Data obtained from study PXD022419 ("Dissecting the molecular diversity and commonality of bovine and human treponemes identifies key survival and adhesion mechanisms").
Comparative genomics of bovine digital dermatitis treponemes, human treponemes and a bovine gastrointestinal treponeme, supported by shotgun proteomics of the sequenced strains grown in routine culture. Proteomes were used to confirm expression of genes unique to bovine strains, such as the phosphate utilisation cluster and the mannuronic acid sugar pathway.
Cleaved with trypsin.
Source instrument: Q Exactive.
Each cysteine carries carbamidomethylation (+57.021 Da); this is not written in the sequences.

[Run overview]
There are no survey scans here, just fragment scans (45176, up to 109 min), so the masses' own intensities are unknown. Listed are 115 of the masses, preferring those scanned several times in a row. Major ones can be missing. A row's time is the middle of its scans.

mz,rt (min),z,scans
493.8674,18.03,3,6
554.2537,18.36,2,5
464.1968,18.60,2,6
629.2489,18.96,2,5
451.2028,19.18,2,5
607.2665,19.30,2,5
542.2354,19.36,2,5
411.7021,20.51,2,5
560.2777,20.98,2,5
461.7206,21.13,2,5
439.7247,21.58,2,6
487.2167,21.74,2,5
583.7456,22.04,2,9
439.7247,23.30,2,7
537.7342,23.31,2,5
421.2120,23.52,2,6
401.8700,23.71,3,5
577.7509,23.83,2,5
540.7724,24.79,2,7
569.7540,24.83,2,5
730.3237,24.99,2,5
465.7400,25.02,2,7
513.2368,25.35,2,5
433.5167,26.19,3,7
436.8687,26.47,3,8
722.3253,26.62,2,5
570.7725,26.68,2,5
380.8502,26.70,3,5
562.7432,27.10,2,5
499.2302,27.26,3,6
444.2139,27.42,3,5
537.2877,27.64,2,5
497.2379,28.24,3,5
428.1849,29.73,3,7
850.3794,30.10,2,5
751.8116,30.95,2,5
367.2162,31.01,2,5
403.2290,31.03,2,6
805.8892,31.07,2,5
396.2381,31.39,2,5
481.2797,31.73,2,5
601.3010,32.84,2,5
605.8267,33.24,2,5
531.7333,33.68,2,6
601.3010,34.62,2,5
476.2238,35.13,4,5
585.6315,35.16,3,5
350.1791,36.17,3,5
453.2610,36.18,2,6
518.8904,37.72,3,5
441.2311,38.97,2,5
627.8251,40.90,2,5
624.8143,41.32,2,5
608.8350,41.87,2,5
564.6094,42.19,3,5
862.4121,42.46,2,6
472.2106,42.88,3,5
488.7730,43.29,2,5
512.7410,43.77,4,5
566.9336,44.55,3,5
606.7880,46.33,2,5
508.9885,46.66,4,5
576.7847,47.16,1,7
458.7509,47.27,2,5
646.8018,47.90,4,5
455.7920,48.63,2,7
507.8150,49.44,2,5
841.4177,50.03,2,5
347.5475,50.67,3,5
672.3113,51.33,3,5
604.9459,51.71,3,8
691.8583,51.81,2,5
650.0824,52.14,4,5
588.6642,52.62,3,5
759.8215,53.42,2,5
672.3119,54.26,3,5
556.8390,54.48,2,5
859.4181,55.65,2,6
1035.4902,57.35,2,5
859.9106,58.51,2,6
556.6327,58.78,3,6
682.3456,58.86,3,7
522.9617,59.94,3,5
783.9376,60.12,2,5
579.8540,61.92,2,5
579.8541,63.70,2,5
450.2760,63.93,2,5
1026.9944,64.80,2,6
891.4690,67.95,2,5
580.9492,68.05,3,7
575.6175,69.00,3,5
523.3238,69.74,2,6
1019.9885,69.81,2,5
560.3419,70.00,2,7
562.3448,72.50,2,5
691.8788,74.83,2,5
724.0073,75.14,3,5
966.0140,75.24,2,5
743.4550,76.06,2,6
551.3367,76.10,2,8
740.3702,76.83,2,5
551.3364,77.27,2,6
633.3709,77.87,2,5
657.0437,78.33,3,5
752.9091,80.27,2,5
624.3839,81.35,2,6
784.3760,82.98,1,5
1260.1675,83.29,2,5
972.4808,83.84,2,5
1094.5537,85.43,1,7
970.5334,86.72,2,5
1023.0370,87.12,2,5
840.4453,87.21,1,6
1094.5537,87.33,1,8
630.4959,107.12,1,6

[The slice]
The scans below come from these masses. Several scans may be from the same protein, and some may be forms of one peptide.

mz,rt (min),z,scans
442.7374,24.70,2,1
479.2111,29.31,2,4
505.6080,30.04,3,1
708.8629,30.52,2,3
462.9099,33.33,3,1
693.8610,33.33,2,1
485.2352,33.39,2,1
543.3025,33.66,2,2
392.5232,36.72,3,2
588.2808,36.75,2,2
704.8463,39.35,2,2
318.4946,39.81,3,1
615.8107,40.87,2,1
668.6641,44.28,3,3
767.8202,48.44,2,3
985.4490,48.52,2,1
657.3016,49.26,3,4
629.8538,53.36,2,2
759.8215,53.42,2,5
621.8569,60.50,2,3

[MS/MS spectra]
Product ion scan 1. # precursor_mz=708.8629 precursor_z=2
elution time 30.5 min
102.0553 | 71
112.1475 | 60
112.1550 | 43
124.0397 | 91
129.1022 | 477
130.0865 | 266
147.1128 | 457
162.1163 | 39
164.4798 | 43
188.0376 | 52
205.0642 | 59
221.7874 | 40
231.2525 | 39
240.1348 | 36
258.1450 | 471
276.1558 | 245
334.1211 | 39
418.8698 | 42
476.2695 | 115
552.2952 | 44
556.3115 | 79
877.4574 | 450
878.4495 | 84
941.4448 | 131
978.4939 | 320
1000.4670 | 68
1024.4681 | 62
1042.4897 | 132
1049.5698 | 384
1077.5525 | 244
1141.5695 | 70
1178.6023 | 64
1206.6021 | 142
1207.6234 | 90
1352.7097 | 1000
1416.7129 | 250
Peptide call: GM(ox)TGPRPLDTVEK 99%
Protein: Serine/threonine protein kinase (HMPREF9195_01334, A0AA87NMB4, Treponema medium)
Marked peaks: 129.10 (y1-H2O), 258.15 (y2-H2O), 147.11 (y1), 877.46 (b9-CH4SO), 978.49 (b10-CH4SO), 130.09 (y1-NH3), 1416.71 (parent), 276.16 (y2), 1042.49 (b10), 941.44 (b9), 476.27 (y4), 556.31 (y10++), 102.06 (imm E), 1141.57 (b11), 1024.47 (b10-H2O), 205.06 (b2)

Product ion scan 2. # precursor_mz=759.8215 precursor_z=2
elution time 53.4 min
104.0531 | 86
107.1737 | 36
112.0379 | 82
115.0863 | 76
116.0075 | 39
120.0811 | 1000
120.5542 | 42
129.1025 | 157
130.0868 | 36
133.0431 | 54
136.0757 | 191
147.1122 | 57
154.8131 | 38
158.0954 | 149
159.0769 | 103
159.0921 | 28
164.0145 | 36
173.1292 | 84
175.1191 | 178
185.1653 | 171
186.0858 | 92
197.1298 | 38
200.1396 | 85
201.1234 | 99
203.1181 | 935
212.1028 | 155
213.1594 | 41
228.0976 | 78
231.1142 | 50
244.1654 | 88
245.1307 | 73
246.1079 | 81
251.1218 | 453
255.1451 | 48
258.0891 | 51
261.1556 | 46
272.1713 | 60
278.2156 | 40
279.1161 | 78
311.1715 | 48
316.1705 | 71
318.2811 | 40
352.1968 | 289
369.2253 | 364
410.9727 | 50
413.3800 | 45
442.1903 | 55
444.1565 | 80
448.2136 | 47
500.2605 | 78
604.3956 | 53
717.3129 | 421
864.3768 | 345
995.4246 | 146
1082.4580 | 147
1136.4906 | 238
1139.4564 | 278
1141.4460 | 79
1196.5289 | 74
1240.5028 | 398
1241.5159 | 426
Peptide call: FMTGSMFGCMPPR 99%
Protein: Serine/threonine protein kinase (HMPREF9195_01334, A0AA87NMB4, Treponema medium)
Marked peaks: 120.08 (imm F), 251.12 (a2), 1241.52 (y11 M+1), 717.31 (y6), 1240.50 (y11), 369.23 (y3), 864.38 (y7), 352.20 (y3-NH3), 175.12 (y1), 158.10 (y1-NH3), 1082.46 (y9), 995.42 (y8), 159.08 (int. TG), 104.05 (imm M), 246.11 (int. TGS), 228.10 (int. TGS-H2O), 279.12 (b2), 500.26 (y4), 272.17 (y2), 133.04 (imm C(cam)), 255.15 (y2-NH3)

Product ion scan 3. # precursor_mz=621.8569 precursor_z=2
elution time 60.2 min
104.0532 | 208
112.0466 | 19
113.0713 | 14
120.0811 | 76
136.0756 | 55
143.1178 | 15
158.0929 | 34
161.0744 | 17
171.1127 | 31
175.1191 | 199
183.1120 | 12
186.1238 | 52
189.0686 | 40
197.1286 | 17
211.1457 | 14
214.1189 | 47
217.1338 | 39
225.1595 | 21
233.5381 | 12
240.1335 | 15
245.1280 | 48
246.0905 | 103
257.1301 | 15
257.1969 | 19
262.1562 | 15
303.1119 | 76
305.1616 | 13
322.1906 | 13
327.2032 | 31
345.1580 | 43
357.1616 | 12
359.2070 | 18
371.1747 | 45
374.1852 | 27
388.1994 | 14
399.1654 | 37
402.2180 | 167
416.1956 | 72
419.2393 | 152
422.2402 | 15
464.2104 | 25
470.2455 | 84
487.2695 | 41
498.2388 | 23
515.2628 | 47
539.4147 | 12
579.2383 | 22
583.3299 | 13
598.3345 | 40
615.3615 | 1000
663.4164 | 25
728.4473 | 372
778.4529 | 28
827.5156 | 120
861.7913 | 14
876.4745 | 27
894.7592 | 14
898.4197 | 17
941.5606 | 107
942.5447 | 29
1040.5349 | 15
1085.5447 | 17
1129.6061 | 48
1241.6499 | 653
Peptide call: LGMNVIPVPFR 99%
Protein: Serine/threonine protein kinase (HMPREF9195_01334, A0AA87NMB4, Treponema medium)
Marked peaks: 615.36 (y5), 728.45 (y6), 104.05 (imm M), 175.12 (y1), 402.22 (y3-NH3), 419.24 (y3), 827.52 (y7), 941.56 (y8), 246.09 (int. MN), 120.08 (imm F), 303.11 (int. GMN), 416.20 (b4), 186.12 (int. NV-CO), 245.13 (int. PF), 1129.61 (y10), 515.26 (b5), 214.12 (int. NV), 345.16 (int. MNV), 487.27 (a5), 189.07 (int. GM), 598.33 (y5-NH3), 217.13 (int. PF-CO), 399.17 (b4-NH3), 158.09 (y1-NH3), 171.11 (b2), 327.20 (int. NVI), 498.24 (b5-NH3), 161.07 (int. GM-CO), 197.13 (int. PV), 143.12 (a2), 211.15 (int. IP), 388.20 (a4), 305.16 (y2-NH3), 322.19 (y2)

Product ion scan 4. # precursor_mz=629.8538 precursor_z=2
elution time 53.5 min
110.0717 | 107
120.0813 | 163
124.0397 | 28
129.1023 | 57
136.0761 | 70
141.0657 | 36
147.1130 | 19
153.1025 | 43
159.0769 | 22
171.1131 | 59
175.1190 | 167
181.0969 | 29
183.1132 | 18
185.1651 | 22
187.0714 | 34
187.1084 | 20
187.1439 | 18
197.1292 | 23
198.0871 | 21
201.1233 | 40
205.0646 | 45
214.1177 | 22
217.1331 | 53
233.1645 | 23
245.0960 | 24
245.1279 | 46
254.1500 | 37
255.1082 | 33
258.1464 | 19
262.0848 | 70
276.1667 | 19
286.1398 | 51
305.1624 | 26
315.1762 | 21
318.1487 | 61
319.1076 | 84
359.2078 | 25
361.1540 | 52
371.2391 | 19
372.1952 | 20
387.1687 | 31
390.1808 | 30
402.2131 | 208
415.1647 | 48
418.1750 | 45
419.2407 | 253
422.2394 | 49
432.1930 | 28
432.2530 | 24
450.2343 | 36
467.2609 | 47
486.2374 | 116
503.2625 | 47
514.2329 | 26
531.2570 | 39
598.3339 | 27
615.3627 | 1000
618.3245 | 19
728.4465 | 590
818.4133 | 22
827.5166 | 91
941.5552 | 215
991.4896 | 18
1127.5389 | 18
Compared with scan 3, this peptide measures about 15.99 Da heavier. The peaks in common include scan 3's b2, y1, y3, y5, y6, y7 and y8. Moved by the same mass: scan 3's b4 to 432.19, b5 to 531.26.
Peptide call: LGM(ox)NVIPVPFR 99%
Protein: Serine/threonine protein kinase (HMPREF9195_01334, A0AA87NMB4, Treponema medium)
Marked peaks: 615.36 (y5), 728.45 (y6), 419.24 (y3), 941.56 (y8), 402.21 (y3-NH3), 175.12 (y1), 120.08 (imm F), 827.52 (y7), 319.11 (int. GM(ox)N), 262.08 (int. M(ox)N), 318.15 (b3), 171.11 (b2), 217.13 (int. PF-CO), 361.15 (int. M(ox)NV), 415.16 (b4-NH3), 503.26 (a5), 467.26 (b5-CH4SO), 245.13 (int. PF), 418.18 (int. GM(ox)NV), 205.06 (int. GM(ox)), 153.10 (b2-H2O), 531.26 (b5), 254.15 (b3-CH4SO), 432.19 (b4), 598.33 (y5-NH3), 305.16 (y2-NH3), 514.23 (b5-NH3), 197.13 (int. PV), 214.12 (int. NV)

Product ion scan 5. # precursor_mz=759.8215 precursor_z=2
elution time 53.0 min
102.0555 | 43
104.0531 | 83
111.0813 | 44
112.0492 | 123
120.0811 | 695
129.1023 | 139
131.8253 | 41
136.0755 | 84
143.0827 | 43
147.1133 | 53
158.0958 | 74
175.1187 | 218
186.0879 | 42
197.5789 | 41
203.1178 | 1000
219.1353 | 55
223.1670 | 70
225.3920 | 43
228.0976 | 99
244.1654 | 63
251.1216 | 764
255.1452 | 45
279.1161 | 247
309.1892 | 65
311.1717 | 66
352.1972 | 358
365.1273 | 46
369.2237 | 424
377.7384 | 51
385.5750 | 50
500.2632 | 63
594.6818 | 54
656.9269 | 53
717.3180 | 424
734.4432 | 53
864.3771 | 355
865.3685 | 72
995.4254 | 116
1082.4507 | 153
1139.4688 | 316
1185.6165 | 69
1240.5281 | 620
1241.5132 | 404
The same precursor as scan 2 and at about the same time. Recurring here: scan 2's y1, y3, y4, y6, y7, y8, y9 and y11.
Peptide call: FMTGSMFGCMPPR 99%
Protein: Serine/threonine protein kinase (HMPREF9195_01334, A0AA87NMB4, Treponema medium)
Marked peaks: 251.12 (a2), 120.08 (imm F), 1240.53 (y11), 717.32 (y6), 369.22 (y3), 352.20 (y3-NH3), 864.38 (y7), 1139.47 (y10), 279.12 (b2), 175.12 (y1), 1082.45 (y9), 995.43 (y8), 104.05 (imm M), 500.26 (y4), 365.13 (int. FGC), 255.15 (y2-NH3)

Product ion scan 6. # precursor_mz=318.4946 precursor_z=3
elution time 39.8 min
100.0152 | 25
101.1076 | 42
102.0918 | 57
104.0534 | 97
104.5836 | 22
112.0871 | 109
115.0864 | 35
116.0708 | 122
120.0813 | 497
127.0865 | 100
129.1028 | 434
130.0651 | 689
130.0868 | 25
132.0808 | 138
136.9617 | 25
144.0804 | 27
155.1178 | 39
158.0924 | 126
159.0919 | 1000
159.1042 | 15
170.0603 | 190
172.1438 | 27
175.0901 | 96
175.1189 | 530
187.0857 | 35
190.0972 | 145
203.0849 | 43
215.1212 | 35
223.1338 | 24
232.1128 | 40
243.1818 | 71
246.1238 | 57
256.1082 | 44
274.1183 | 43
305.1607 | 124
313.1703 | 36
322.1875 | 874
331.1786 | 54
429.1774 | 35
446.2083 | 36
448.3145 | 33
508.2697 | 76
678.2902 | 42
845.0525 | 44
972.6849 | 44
Peptide call: KAMDWFR 98%
Protein: Serine/threonine protein kinase (HMPREF9195_01334, A0AA87NMB4, Treponema medium)
Marked peaks: 159.09 (imm W), 322.19 (y2), 175.12 (y1), 120.08 (imm F), 158.09 (y1-NH3), 305.16 (y2-NH3), 112.09 (imm R-NH3), 104.05 (imm M), 175.09 (int. AM-CO), 508.27 (y3), 246.12 (y3-NH3++), 331.18 (b3), 203.08 (int. AM), 101.11 (a1), 313.17 (b3-H2O), 446.21 (b4), 429.18 (b4-NH3), 172.14 (a2)

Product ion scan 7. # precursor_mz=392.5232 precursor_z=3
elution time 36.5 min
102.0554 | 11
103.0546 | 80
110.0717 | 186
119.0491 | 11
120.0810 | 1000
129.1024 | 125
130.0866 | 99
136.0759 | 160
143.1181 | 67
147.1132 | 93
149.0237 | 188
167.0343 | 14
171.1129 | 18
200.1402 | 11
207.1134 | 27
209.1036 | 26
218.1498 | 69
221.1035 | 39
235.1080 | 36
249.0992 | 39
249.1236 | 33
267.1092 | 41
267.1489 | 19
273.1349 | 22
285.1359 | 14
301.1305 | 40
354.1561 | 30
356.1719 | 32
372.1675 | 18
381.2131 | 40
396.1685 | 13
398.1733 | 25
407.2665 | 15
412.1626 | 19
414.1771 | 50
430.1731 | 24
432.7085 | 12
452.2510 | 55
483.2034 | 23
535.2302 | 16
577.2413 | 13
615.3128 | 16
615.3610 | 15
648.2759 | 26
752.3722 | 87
Peptide call: FFEHYAYAK 99%
Protein: Serine/threonine protein kinase (HMPREF9195_01334, A0AA87NMB4, Treponema medium)
Marked peaks: 120.08 (imm F), 110.07 (imm H), 136.08 (imm Y), 129.10 (y1-H2O), 130.09 (y1-NH3), 147.11 (y1), 752.37 (y6), 218.15 (y2), 452.25 (y4), 414.18 (int. FEH), 267.11 (int. EH), 301.13 (int. HY), 381.21 (y3), 249.10 (int. EH-H2O), 235.11 (int. YA), 207.11 (int. YA-CO), 398.17 (b6++), 430.17 (int. EHY), 273.13 (int. HY-CO), 412.16 (int. EHY-H2O), 267.15 (a2), 372.17 (int. HYA), 615.31 (y5), 535.23 (int. HYAY), 577.24 (int. FEHY), 396.17 (int. FEH-H2O), 102.06 (imm E), 200.14 (y2-H2O)

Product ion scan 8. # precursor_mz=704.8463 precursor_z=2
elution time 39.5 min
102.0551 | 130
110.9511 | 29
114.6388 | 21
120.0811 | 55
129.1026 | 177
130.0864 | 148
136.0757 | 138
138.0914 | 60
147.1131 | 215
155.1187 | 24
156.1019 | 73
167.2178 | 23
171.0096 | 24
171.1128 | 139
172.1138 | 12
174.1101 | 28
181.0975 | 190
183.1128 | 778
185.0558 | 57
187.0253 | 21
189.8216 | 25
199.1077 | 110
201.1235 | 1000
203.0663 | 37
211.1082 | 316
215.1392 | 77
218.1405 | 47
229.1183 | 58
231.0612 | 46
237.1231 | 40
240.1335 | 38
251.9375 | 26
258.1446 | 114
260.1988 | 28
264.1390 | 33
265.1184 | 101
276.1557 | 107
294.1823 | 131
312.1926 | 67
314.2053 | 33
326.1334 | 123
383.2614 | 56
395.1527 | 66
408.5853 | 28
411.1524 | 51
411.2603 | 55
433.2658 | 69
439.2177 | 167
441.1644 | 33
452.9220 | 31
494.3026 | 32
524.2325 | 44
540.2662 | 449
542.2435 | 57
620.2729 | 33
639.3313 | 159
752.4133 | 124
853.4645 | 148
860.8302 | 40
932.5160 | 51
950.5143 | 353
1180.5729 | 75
Peptide call: EVDDPTLVTYEK 99%
Protein: Serine/threonine protein kinase (HMPREF9195_01334, A0AA87NMB4, Treponema medium)
Marked peaks: 201.12 (a2), 540.27 (y4), 950.51 (y8), 211.11 (b2-H2O), 147.11 (y1), 181.10 (int. PT-H2O), 129.10 (y1-H2O), 439.22 (y3), 639.33 (y5), 853.46 (y7), 130.09 (y1-NH3), 171.11 (int. PT-CO), 136.08 (imm Y), 294.18 (int. PTL-H2O), 102.06 (a1), 752.41 (y6), 326.13 (b3-H2O), 258.14 (y2-H2O), 199.11 (int. PT), 276.16 (y2), 265.12 (int. TY), 215.14 (int. TL), 1180.57 (y10), 312.19 (int. PTL), 229.12 (b2), 411.26 (int. PTLV), 932.52 (y8-H2O), 231.06 (int. DD), 237.12 (int. TY-CO), 203.07 (int. DD-CO), 314.21 (int. TLV), 441.16 (b4-H2O), 172.11 (int. PT-CO M+1)

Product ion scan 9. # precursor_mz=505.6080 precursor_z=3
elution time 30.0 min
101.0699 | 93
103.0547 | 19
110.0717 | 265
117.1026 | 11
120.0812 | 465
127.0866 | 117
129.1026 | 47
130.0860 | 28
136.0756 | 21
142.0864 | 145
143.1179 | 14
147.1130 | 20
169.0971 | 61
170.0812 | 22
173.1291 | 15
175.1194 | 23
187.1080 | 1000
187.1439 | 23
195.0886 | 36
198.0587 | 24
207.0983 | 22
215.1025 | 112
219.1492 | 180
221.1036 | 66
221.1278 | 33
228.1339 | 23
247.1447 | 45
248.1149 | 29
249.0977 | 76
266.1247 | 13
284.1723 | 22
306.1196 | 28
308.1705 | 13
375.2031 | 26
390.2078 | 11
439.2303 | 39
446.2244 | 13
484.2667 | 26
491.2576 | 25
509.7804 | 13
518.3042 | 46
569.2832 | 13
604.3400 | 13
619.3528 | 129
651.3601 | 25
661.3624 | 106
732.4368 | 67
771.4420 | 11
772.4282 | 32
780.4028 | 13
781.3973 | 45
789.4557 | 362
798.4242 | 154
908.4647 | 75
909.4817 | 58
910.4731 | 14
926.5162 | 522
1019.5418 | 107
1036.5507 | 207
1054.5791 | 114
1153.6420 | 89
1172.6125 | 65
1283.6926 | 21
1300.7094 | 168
Peptide call: DVFVQHGLTTNRK 99%
Protein: Serine/threonine protein kinase (HMPREF9195_01334, A0AA87NMB4, Treponema medium)
Marked peaks: 187.11 (a2), 926.52 (y8), 120.08 (imm F), 789.46 (y7), 110.07 (imm H), 219.15 (int. VF-CO), 1300.71 (y11), 619.35 (y5), 1054.58 (y9), 215.10 (b2), 101.07 (imm Q), 1153.64 (y10), 732.44 (y6), 909.48 (y8-NH3), 129.10 (y1-H2O), 518.30 (y4), 247.14 (int. VF), 195.09 (int. HG), 772.43 (y7-NH3), 130.09 (y1-NH3), 375.20 (int. FVQ), 228.13 (int. VQ), 1283.69 (y11-NH3), 147.11 (y1), 266.12 (int. QH), 308.17 (int. HGL), 771.44 (y7-H2O)

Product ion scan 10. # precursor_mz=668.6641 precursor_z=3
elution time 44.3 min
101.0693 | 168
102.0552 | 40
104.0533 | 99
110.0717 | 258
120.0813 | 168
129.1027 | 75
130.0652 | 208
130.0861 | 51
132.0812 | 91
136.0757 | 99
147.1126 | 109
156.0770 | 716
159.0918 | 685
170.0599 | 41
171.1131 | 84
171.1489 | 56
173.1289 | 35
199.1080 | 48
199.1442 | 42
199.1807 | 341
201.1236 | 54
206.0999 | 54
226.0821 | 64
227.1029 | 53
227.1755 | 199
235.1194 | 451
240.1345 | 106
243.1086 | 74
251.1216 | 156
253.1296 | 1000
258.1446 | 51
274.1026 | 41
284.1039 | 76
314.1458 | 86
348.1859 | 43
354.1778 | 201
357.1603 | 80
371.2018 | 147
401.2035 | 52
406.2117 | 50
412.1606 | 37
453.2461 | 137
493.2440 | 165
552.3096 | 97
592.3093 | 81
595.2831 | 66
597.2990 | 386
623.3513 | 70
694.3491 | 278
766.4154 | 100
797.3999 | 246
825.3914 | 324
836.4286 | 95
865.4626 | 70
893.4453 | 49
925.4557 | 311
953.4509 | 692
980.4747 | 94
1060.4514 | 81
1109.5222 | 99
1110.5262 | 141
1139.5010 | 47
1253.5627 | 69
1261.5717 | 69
Peptide call: VDRPEPMQWNQAVVTPH 99%
Protein: Serine/threonine protein kinase (HMPREF9195_01334, A0AA87NMB4, Treponema medium)
Marked peaks: 253.13 (y2), 156.08 (y1), 953.45 (b8), 159.09 (imm W), 235.12 (y2-H2O), 597.30 (b5), 825.39 (b7), 925.46 (a8), 694.35 (b6), 110.07 (imm H), 797.40 (a7), 354.18 (y3), 371.20 (b3), 453.25 (y4), 104.05 (imm M), 552.31 (y5), 314.15 (int. NQA), 171.11 (int. AV), 357.16 (int. PMQ), 243.11 (int. NQ), 623.35 (y6), 1253.56 (b10), 171.15 (int. VV-CO), 201.12 (int. VT), 227.10 (int. PE), 199.11 (int. TP), 199.14 (int. VV), 102.06 (imm E), 173.13 (int. VT-CO)

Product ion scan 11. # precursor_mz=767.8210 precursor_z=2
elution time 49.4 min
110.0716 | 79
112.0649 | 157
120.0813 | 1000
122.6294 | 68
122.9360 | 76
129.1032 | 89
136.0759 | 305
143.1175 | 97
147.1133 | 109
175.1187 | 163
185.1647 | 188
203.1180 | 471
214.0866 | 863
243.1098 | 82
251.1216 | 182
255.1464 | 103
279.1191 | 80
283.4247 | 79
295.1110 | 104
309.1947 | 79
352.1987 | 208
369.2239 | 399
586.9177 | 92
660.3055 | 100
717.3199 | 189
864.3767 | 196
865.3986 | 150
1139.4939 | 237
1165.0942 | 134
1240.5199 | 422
Relative to scan 2, this peptide measures about 16.00 Da heavier. Recurring here: scan 2's y1, y3, y6, y7 and y11. Shifted by that mass: that scan's b2 to 295.11.
Peptide call: FM(ox)TGSMFGCMPPR 99%
Protein: Serine/threonine protein kinase (HMPREF9195_01334, A0AA87NMB4, Treponema medium)
Marked peaks: 120.08 (imm F), 1240.52 (y11), 369.22 (y3), 1139.49 (y10), 352.20 (y3-NH3), 864.38 (y7), 717.32 (y6), 175.12 (y1), 295.11 (b2), 255.15 (y2-NH3), 660.31 (y5)

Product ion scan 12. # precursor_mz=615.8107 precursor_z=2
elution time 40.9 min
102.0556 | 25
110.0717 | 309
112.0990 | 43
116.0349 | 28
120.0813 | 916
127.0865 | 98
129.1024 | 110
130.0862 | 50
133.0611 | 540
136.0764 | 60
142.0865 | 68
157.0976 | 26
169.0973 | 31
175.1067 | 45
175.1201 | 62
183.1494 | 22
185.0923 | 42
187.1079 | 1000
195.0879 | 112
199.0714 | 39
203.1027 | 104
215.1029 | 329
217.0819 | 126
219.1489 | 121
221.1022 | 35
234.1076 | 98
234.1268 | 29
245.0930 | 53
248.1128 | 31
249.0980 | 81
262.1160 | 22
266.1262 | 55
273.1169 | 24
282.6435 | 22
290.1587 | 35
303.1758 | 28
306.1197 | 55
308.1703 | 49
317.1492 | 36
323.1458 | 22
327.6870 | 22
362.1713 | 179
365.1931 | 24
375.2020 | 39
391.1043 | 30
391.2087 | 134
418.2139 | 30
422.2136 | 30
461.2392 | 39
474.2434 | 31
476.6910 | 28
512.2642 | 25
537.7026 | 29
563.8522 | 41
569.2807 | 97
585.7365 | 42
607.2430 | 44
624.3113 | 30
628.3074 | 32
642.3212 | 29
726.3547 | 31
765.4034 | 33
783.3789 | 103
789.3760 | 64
Relative to scan 9, this peptide measures about 284.20 Da lighter. Shared peaks include scan 9's b2. Moved by the same mass: scan 9's y4 to 234.11 (y2 here), y8 to 642.32 (y6 here).
Peptide call: DVFVQHGLTTN 99%
Protein: Serine/threonine protein kinase (HMPREF9195_01334, A0AA87NMB4, Treponema medium)
Marked peaks: 187.11 (a2), 120.08 (imm F), 133.06 (y1), 215.10 (b2), 110.07 (imm H), 362.17 (b3), 217.08 (y2-NH3), 195.09 (int. HG), 203.10 (int. TT), 783.38 (b7), 234.11 (y2), 266.13 (int. QH), 308.17 (int. HGL), 175.11 (int. TT-CO), 185.09 (int. TT-H2O), 461.24 (b4), 375.20 (int. FVQ), 317.15 (y3-H2O), 726.35 (b6), 624.31 (y6-H2O), 422.21 (int. VQHG), 642.32 (y6), 116.03 (y1-NH3), 512.26 (int. FVQH), 365.19 (int. VQH), 323.15 (int. QHG)

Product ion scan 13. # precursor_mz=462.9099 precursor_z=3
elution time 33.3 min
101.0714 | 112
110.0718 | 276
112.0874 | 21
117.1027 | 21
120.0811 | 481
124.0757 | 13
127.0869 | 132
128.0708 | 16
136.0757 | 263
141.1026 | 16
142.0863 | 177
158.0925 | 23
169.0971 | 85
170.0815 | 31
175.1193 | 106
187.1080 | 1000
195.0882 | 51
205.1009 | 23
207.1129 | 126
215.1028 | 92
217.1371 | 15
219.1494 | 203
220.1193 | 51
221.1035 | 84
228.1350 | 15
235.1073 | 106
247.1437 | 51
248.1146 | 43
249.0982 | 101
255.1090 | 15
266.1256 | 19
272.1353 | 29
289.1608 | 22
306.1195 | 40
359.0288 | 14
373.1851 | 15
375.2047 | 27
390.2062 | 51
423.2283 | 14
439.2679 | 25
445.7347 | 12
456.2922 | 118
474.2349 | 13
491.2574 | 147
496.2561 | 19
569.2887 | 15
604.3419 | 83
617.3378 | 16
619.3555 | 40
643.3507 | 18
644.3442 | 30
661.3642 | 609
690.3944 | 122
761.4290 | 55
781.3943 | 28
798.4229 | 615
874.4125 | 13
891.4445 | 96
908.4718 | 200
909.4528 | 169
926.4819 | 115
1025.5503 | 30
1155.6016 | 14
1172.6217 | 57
Relative to scan 9, this peptide measures about 128.09 Da lighter. The peaks in common include that scan's b2. Moved by the same mass: that scan's y4 to 390.21 (y3 here), y5 to 491.26 (y4 here), y6 to 604.34 (y5 here), y7 to 661.36 (y6 here), y8 to 798.42 (y7 here).
Peptide call: DVFVQHGLTTNR 99%
Protein: Serine/threonine protein kinase (HMPREF9195_01334, A0AA87NMB4, Treponema medium)
Marked peaks: 187.11 (a2), 798.42 (y7), 661.36 (y6), 120.08 (imm F), 110.07 (imm H), 219.15 (int. VF-CO), 908.47 (y8-H2O), 909.45 (y8-NH3), 491.26 (y4), 926.48 (y8), 101.07 (imm Q), 175.12 (y1), 215.10 (b2), 604.34 (y5), 1172.62 (y10), 247.14 (int. VF), 390.21 (y3), 195.09 (int. HG), 1025.55 (y9), 272.14 (y2-NH3), 781.39 (y7-NH3), 375.20 (int. FVQ), 158.09 (y1-NH3), 289.16 (y2), 112.09 (imm R-NH3), 266.13 (int. QH), 643.35 (y6-H2O), 228.14 (int. VQ), 373.19 (y3-NH3), 1155.60 (y10-NH3), 474.23 (y4-NH3)
Looks chimeric with: YAAYPALR (2+), giving 235.11 (b2), 456.29 (y4), 619.36 (y5), 690.39 (y6), 761.43 (y7)

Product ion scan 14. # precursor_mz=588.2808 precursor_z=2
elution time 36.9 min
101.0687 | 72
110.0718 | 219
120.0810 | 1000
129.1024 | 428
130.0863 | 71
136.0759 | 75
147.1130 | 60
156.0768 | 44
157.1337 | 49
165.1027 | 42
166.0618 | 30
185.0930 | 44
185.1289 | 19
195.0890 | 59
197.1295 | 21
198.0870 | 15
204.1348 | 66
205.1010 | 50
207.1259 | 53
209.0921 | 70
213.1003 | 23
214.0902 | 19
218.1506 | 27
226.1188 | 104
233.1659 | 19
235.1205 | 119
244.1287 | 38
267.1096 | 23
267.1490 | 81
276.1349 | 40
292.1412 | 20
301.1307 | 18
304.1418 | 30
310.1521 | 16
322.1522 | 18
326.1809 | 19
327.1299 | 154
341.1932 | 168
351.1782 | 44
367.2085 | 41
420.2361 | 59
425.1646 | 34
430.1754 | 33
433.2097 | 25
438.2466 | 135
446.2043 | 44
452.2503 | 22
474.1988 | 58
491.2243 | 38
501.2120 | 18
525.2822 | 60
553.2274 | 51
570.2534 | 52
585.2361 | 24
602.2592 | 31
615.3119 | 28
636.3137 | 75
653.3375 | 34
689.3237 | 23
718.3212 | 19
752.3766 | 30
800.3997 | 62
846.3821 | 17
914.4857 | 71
Same neutral mass as scan 7, at another charge and at about the same time. Recurring here: that scan's y1, y2, y4, y5 and y6.
Peptide call: FFEHYAYAK 99%
Protein: Serine/threonine protein kinase (HMPREF9195_01334, A0AA87NMB4, Treponema medium)
Marked peaks: 120.08 (imm F), 129.10 (y1-H2O), 110.07 (imm H), 267.15 (a2), 136.08 (imm Y), 130.09 (y1-NH3), 147.11 (y1), 430.18 (int. EHY), 752.38 (y6), 615.31 (y5), 218.15 (y2), 452.25 (y4), 501.21 (int. EHYA)

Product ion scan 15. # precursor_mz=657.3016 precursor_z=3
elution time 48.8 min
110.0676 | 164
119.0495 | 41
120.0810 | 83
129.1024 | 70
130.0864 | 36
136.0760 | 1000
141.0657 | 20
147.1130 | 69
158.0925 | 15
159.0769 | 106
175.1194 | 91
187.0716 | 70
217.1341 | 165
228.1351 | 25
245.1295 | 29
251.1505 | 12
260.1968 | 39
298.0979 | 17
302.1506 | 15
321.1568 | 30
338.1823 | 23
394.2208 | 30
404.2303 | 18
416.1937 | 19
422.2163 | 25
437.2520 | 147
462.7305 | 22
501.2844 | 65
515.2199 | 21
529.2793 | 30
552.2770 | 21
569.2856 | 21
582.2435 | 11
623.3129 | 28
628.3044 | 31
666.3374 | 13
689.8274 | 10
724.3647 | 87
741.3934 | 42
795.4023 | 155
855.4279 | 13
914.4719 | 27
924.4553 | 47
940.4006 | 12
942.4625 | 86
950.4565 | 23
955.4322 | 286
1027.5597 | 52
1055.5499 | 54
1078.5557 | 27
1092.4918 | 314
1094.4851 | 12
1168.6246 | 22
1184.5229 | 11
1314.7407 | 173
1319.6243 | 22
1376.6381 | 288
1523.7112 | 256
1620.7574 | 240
Peptide call: DAYPFGGGLHCATADVYR 99%
Protein: Serine/threonine protein kinase (HMPREF9195_01334, A0AA87NMB4, Treponema medium)
Marked peaks: 136.08 (imm Y), 1092.49 (y9), 1376.64 (y13), 955.43 (y8), 1523.71 (y14), 1620.76 (y15), 217.13 (int. PF-CO), 795.40 (y7), 437.25 (y3), 159.08 (a2), 175.12 (y1), 724.36 (y6), 120.08 (imm F), 187.07 (b2), 321.16 (y2-NH3), 529.28 (int. PFGGGL), 245.13 (int. PF), 623.31 (y5), 228.14 (int. GGL), 338.18 (y2), 1319.62 (y12), 552.28 (y4), 416.19 (int. PFGGG), 298.10 (int. HC), 302.15 (int. PFG), 158.09 (y1-NH3), 251.15 (int. LH)
Looks chimeric with: NREDLLNSILK (2+), giving 147.11 (y1), 260.20 (y2), 515.22 (b4), 628.30 (b5), 741.39 (b6), 855.43 (b7), 942.46 (b8), 1055.55 (b9)

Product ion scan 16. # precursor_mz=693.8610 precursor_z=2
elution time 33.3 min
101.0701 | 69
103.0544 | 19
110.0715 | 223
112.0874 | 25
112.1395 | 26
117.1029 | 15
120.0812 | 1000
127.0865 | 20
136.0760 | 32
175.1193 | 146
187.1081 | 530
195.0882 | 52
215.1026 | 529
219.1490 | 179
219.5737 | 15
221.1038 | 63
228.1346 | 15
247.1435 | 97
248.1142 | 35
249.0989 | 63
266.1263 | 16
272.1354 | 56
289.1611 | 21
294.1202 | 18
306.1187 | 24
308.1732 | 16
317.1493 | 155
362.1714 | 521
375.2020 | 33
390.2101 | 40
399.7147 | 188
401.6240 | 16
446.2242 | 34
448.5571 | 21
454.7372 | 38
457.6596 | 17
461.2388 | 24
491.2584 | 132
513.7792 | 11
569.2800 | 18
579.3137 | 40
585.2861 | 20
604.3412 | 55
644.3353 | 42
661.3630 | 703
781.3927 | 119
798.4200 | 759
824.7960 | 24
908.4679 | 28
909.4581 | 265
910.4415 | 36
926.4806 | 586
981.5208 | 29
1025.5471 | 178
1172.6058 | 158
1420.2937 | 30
The same neutral mass as scan 13, at another charge and at about the same time. The peaks in common include scan 13's y3, y4, y5, y6, y7, y8, y9 and y10.
Peptide call: DVFVQHGLTTNR 99%
Protein: Serine/threonine protein kinase (HMPREF9195_01334, A0AA87NMB4, Treponema medium)
Marked peaks: 120.08 (imm F), 798.42 (y7), 661.36 (y6), 926.48 (y8), 187.11 (a2), 215.10 (b2), 362.17 (b3), 909.46 (y8-NH3), 110.07 (imm H), 399.71 (y7++), 219.15 (int. VF-CO), 1025.55 (y9), 1172.61 (y10), 175.12 (y1), 491.26 (y4), 781.39 (y7-NH3), 247.14 (int. VF), 101.07 (imm Q), 272.14 (y2-NH3), 604.34 (y5), 195.09 (int. HG), 644.34 (y6-NH3), 390.21 (y3), 454.74 (y8-H2O++), 375.20 (int. FVQ), 908.47 (y8-H2O), 112.09 (imm R-NH3), 461.24 (b4), 289.16 (y2), 266.13 (int. QH), 308.17 (int. HGL), 228.13 (int. VQ)

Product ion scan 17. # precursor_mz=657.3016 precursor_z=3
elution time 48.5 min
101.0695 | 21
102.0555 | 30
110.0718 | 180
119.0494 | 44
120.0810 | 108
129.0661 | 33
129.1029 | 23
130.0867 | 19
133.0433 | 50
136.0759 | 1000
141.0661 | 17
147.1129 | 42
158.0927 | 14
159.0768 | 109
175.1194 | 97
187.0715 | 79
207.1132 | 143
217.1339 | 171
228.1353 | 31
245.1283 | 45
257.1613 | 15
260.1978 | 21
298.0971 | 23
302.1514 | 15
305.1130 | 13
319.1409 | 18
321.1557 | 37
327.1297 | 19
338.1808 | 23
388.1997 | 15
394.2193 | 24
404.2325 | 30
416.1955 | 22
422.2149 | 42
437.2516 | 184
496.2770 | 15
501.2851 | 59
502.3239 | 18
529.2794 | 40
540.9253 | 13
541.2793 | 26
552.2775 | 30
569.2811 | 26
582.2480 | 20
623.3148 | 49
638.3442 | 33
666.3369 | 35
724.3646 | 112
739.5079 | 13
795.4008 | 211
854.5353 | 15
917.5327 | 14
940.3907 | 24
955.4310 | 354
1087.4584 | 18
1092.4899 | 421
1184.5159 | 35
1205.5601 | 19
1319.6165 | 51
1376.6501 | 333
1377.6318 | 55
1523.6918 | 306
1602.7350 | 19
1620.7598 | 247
Same precursor as scan 15 and at about the same time. The peaks in common include scan 15's y5, y6, y7, y8, y9, y12, y13 and y15.
Peptide call: DAYPFGGGLHCATADVYR 99%
Protein: Serine/threonine protein kinase (HMPREF9195_01334, A0AA87NMB4, Treponema medium)
Marked peaks: 136.08 (imm Y), 1092.49 (y9), 955.43 (y8), 1376.65 (y13), 1620.76 (y15), 795.40 (y7), 437.25 (y3), 110.07 (imm H), 217.13 (int. PF-CO), 724.36 (y6), 159.08 (a2), 120.08 (imm F), 175.12 (y1), 187.07 (b2), 1319.62 (y12), 133.04 (imm C(cam)), 623.31 (y5), 245.13 (int. PF), 529.28 (int. PFGGGL), 321.16 (y2-NH3), 228.14 (int. GGL), 552.28 (y4), 298.10 (int. HC), 338.18 (y2), 416.20 (int. PFGGG), 1602.74 (y15-H2O), 319.14 (int. FGGG), 302.15 (int. PFG), 158.09 (y1-NH3), 540.93 (y15+++)

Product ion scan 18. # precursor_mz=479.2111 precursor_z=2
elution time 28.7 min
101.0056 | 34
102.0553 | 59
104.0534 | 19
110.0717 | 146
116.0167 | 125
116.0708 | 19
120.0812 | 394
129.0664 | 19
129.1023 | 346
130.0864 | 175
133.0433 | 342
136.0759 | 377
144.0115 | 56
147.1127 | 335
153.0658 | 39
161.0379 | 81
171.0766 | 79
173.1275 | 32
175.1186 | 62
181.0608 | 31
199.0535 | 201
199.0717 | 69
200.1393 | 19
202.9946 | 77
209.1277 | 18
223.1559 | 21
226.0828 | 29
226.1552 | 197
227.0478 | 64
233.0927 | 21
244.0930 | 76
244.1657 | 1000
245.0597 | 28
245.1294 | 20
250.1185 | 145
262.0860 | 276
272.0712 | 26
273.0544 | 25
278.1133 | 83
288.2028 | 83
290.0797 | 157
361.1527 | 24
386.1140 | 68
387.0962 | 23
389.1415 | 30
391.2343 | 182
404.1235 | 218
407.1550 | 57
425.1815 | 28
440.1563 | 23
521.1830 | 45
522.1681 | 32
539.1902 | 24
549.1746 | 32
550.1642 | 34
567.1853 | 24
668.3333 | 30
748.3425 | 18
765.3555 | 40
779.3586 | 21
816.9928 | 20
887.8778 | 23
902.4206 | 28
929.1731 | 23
Peptide call: CENYFPK 99%
Protein: Serine/threonine protein kinase (HMPREF9195_01334, A0AA87NMB4, Treponema medium)
Marked peaks: 244.17 (y2), 120.08 (imm F), 136.08 (imm Y), 129.10 (y1-H2O), 133.04 (a1), 147.11 (y1), 262.09 (a2), 404.12 (b3), 226.16 (y2-H2O), 391.23 (y3), 130.09 (y1-NH3), 290.08 (b2), 250.12 (int. NY-CO), 278.11 (int. NY), 244.09 (int. EN), 386.11 (b3-H2O), 102.06 (imm E), 407.16 (int. ENY), 550.16 (b4-NH3), 549.17 (b4-H2O), 668.33 (y5), 226.08 (int. EN-H2O), 425.18 (int. NYF), 272.07 (b2-H2O), 539.19 (a4), 567.19 (b4), 387.10 (b3-NH3), 245.13 (int. FP)

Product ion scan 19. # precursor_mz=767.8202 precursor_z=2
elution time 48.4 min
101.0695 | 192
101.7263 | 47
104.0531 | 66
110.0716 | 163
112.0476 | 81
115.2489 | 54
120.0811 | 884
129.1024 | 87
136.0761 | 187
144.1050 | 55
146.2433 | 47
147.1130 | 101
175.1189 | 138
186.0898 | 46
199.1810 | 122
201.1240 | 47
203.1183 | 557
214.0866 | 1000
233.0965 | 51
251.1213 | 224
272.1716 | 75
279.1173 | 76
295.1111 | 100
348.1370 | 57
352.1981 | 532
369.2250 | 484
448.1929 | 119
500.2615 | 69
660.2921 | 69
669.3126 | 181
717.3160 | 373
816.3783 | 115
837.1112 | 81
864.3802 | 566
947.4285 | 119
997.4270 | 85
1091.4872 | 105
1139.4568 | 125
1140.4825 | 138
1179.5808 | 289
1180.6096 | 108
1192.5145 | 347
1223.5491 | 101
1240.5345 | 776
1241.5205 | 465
The same precursor as scan 11. The peaks in common include scan 11's b2, y1, y3, y5, y6, y7 and y11.
Peptide call: FM(ox)TGSMFGCMPPR 90%; FMTGSM(ox)FGCMPPR 5%
Protein: Serine/threonine protein kinase (HMPREF9195_01334, A0AA87NMB4, Treponema medium)
Marked peaks, taking the likeliest candidate: 120.08 (imm F), 1240.53 (y11), 864.38 (y7), 352.20 (y3-NH3), 369.23 (y3), 717.32 (y6), 251.12 (int. MF-CO), 175.12 (y1), 1139.46 (y10), 295.11 (b2), 279.12 (int. MF), 272.17 (y2), 500.26 (y4), 660.29 (y5), 104.05 (imm M)

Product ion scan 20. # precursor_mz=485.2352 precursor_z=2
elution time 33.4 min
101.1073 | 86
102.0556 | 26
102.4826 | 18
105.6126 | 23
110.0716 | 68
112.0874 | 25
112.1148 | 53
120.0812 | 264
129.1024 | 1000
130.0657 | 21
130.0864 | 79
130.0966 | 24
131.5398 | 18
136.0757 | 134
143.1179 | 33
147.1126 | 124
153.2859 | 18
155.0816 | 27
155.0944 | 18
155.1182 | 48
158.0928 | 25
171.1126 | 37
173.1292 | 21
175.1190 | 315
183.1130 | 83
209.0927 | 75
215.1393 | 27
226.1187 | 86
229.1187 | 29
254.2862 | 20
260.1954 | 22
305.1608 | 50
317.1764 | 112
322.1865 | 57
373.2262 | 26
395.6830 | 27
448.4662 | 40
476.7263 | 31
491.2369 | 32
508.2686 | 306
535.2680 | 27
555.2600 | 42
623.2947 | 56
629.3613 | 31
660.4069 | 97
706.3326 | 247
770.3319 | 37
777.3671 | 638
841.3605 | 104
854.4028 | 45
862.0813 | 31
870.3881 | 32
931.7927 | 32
Against scan 6, this peptide measures about 15.99 Da heavier. Recurring here: scan 6's y1, y2 and y3.
Peptide call: KAM(ox)DWFR 99%
Protein: Serine/threonine protein kinase (HMPREF9195_01334, A0AA87NMB4, Treponema medium)
Marked peaks: 777.37 (y6-CH4SO), 175.12 (y1), 508.27 (y3), 120.08 (imm F), 706.33 (y5-CH4SO), 841.36 (y6), 101.11 (a1), 183.11 (b2-NH3), 322.19 (y2), 623.29 (y4), 305.16 (y2-NH3), 770.33 (y5), 491.24 (y3-NH3), 476.73 (parent-NH3++), 158.09 (y1-NH3), 112.09 (imm R-NH3)

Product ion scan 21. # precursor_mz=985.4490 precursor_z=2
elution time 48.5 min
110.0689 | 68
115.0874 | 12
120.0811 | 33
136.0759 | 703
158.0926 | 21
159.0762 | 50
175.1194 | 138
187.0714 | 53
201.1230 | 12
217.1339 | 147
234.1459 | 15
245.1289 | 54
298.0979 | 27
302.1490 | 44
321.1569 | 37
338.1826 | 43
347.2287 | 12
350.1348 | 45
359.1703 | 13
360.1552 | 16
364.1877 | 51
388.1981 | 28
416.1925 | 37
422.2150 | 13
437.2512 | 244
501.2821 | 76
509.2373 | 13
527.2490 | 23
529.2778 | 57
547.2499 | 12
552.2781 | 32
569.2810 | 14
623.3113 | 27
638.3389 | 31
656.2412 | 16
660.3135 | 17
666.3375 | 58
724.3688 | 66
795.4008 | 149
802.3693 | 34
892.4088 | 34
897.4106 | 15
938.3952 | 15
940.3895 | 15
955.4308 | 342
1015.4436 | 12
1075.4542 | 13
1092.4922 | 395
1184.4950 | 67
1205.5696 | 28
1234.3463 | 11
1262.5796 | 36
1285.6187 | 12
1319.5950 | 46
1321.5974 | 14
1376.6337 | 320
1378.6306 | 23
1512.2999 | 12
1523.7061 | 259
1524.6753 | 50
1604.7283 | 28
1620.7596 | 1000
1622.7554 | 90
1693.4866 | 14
Same neutral mass as scan 15, in a different charge state and at about the same time. Shared peaks include that scan's y5, y6, y7, y8, y9, y13, y14 and y15.
Peptide call: DAYPFGGGLHCATADVYR 99%
Protein: Serine/threonine protein kinase (HMPREF9195_01334, A0AA87NMB4, Treponema medium)
Marked peaks: 1620.76 (y15), 136.08 (imm Y), 1092.49 (y9), 955.43 (y8), 1376.63 (y13), 1523.71 (y14), 437.25 (y3), 795.40 (y7), 217.13 (int. PF-CO), 175.12 (y1), 110.07 (imm H), 724.37 (y6), 529.28 (int. PFGGGL), 245.13 (int. PF), 187.07 (b2), 159.08 (a2), 350.13 (b3), 302.15 (int. PFG), 338.18 (y2), 416.19 (int. PFGGG), 321.16 (y2-NH3), 1262.58 (y11), 892.41 (y16++), 802.37 (y15-NH3++), 120.08 (imm F), 552.28 (y4), 1205.57 (y10), 298.10 (int. HC), 623.31 (y5), 158.09 (y1-NH3), 660.31 (y12++), 938.40 (y8-NH3), 359.17 (int. PFGG), 1075.45 (y9-NH3)

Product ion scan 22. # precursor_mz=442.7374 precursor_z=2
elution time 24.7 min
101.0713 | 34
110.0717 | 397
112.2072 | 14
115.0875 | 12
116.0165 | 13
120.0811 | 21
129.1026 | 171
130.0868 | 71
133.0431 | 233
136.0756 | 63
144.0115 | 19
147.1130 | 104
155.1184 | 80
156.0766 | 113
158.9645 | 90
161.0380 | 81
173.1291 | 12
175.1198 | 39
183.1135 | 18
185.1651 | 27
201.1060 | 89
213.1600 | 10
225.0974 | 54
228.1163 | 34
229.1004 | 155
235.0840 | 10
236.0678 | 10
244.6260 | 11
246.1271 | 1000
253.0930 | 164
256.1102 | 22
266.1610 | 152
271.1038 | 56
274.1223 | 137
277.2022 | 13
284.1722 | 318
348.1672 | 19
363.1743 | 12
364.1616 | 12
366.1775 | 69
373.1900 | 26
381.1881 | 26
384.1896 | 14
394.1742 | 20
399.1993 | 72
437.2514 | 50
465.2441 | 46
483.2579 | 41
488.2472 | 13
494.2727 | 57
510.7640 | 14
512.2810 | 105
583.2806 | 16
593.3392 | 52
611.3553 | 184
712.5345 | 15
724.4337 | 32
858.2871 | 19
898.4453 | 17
Peptide call: CLVLDHK 99%
Protein: Serine/threonine protein kinase (HMPREF9195_01334, A0AA87NMB4, Treponema medium)
Marked peaks: 246.13 (a2), 110.07 (imm H), 284.17 (y2), 133.04 (a1), 611.36 (y5), 129.10 (y1-H2O), 253.09 (int. DH), 266.16 (y2-H2O), 274.12 (b2), 512.28 (y4), 147.11 (y1), 399.20 (y3), 130.09 (y1-NH3), 366.18 (int. LDH), 494.27 (y4-H2O), 225.10 (int. DH-CO), 593.34 (y5-H2O), 465.24 (int. VLDH), 724.43 (y6), 185.17 (int. LV-CO), 373.19 (b3), 381.19 (y3-H2O), 256.11 (b2-H2O), 213.16 (int. LV)

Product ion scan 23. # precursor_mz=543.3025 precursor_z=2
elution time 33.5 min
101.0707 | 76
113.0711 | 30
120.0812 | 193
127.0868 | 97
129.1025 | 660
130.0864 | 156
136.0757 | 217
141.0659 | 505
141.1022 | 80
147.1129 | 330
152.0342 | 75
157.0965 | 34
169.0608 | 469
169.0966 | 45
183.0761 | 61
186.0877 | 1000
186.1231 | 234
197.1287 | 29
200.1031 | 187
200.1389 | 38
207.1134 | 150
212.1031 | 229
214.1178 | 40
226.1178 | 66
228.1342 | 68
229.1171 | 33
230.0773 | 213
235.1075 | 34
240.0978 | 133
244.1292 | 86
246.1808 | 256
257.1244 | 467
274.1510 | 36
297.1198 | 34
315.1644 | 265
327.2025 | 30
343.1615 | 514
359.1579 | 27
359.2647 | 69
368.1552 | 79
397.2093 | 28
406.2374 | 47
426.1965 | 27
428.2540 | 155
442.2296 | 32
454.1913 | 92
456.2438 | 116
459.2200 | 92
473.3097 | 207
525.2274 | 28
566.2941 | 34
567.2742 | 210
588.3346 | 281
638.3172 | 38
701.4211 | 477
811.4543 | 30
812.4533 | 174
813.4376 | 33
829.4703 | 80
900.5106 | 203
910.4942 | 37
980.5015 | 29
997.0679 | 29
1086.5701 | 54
Peptide call: ANAQLDNLVK 99%
Protein: Serine/threonine protein kinase (HMPREF9195_01334, A0AA87NMB4, Treponema medium)
Marked peaks: 186.09 (b2), 129.10 (y1-H2O), 343.16 (int. LDN), 701.42 (y6), 169.06 (b2-NH3), 257.12 (b3), 147.11 (y1), 588.33 (y5), 246.18 (y2), 230.08 (int. DN), 473.31 (y4), 900.51 (y8), 200.10 (int. AQ), 812.45 (y7-NH3), 130.09 (y1-NH3), 240.10 (b3-NH3), 456.24 (int. LDNL), 829.47 (y7), 368.16 (b4-NH3), 101.07 (imm Q), 359.26 (y3), 228.13 (int. NL), 406.24 (y7-H2O++), 200.14 (int. NL-CO), 229.12 (int. LD), 442.23 (int. DNLV), 327.20 (int. NLV)

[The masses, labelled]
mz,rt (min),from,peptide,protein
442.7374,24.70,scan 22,CLVLDHK,Serine/threonine protein kinase (A0AA87NMB4)
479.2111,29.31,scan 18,CENYFPK,Serine/threonine protein kinase (A0AA87NMB4)
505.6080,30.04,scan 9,DVFVQHGLTTNRK,Serine/threonine protein kinase (A0AA87NMB4)
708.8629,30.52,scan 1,GM(ox)TGPRPLDTVEK,Serine/threonine protein kinase (A0AA87NMB4)
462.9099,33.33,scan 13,DVFVQHGLTTNR,Serine/threonine protein kinase (A0AA87NMB4)
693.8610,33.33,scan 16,DVFVQHGLTTNR,Serine/threonine protein kinase (A0AA87NMB4)
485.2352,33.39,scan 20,KAM(ox)DWFR,Serine/threonine protein kinase (A0AA87NMB4)
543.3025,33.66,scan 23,ANAQLDNLVK,Serine/threonine protein kinase (A0AA87NMB4)
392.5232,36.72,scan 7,FFEHYAYAK,Serine/threonine protein kinase (A0AA87NMB4)
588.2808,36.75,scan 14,FFEHYAYAK,Serine/threonine protein kinase (A0AA87NMB4)
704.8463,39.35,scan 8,EVDDPTLVTYEK,Serine/threonine protein kinase (A0AA87NMB4)
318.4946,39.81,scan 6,KAMDWFR,Serine/threonine protein kinase (A0AA87NMB4)
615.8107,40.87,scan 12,DVFVQHGLTTN,Serine/threonine protein kinase (A0AA87NMB4)
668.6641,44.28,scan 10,VDRPEPMQWNQAVVTPH,Serine/threonine protein kinase (A0AA87NMB4)
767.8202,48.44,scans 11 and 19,FM(ox)TGSMFGCMPPR,Serine/threonine protein kinase (A0AA87NMB4)
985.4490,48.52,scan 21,DAYPFGGGLHCATADVYR,Serine/threonine protein kinase (A0AA87NMB4)
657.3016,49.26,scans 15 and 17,DAYPFGGGLHCATADVYR,Serine/threonine protein kinase (A0AA87NMB4)
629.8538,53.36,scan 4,LGM(ox)NVIPVPFR,Serine/threonine protein kinase (A0AA87NMB4)
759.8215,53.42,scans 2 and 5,FMTGSMFGCMPPR,Serine/threonine protein kinase (A0AA87NMB4)
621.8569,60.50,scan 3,LGMNVIPVPFR,Serine/threonine protein kinase (A0AA87NMB4)

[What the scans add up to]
- Scans 1, 2, 3, 4, 5, 6, 7, 8, 9, 10, 11, 12, 13, 14, 15, 16, 17, 18, 19, 20, 21, 22 and 23: 14 peptides of Serine/threonine protein kinase (HMPREF9195_01334, A0AA87NMB4, Treponema medium). These scans cover residues 45-67, 76-105, 126-134, 204-222, 304-310, 328-356 and 360-378 of its 381 residues.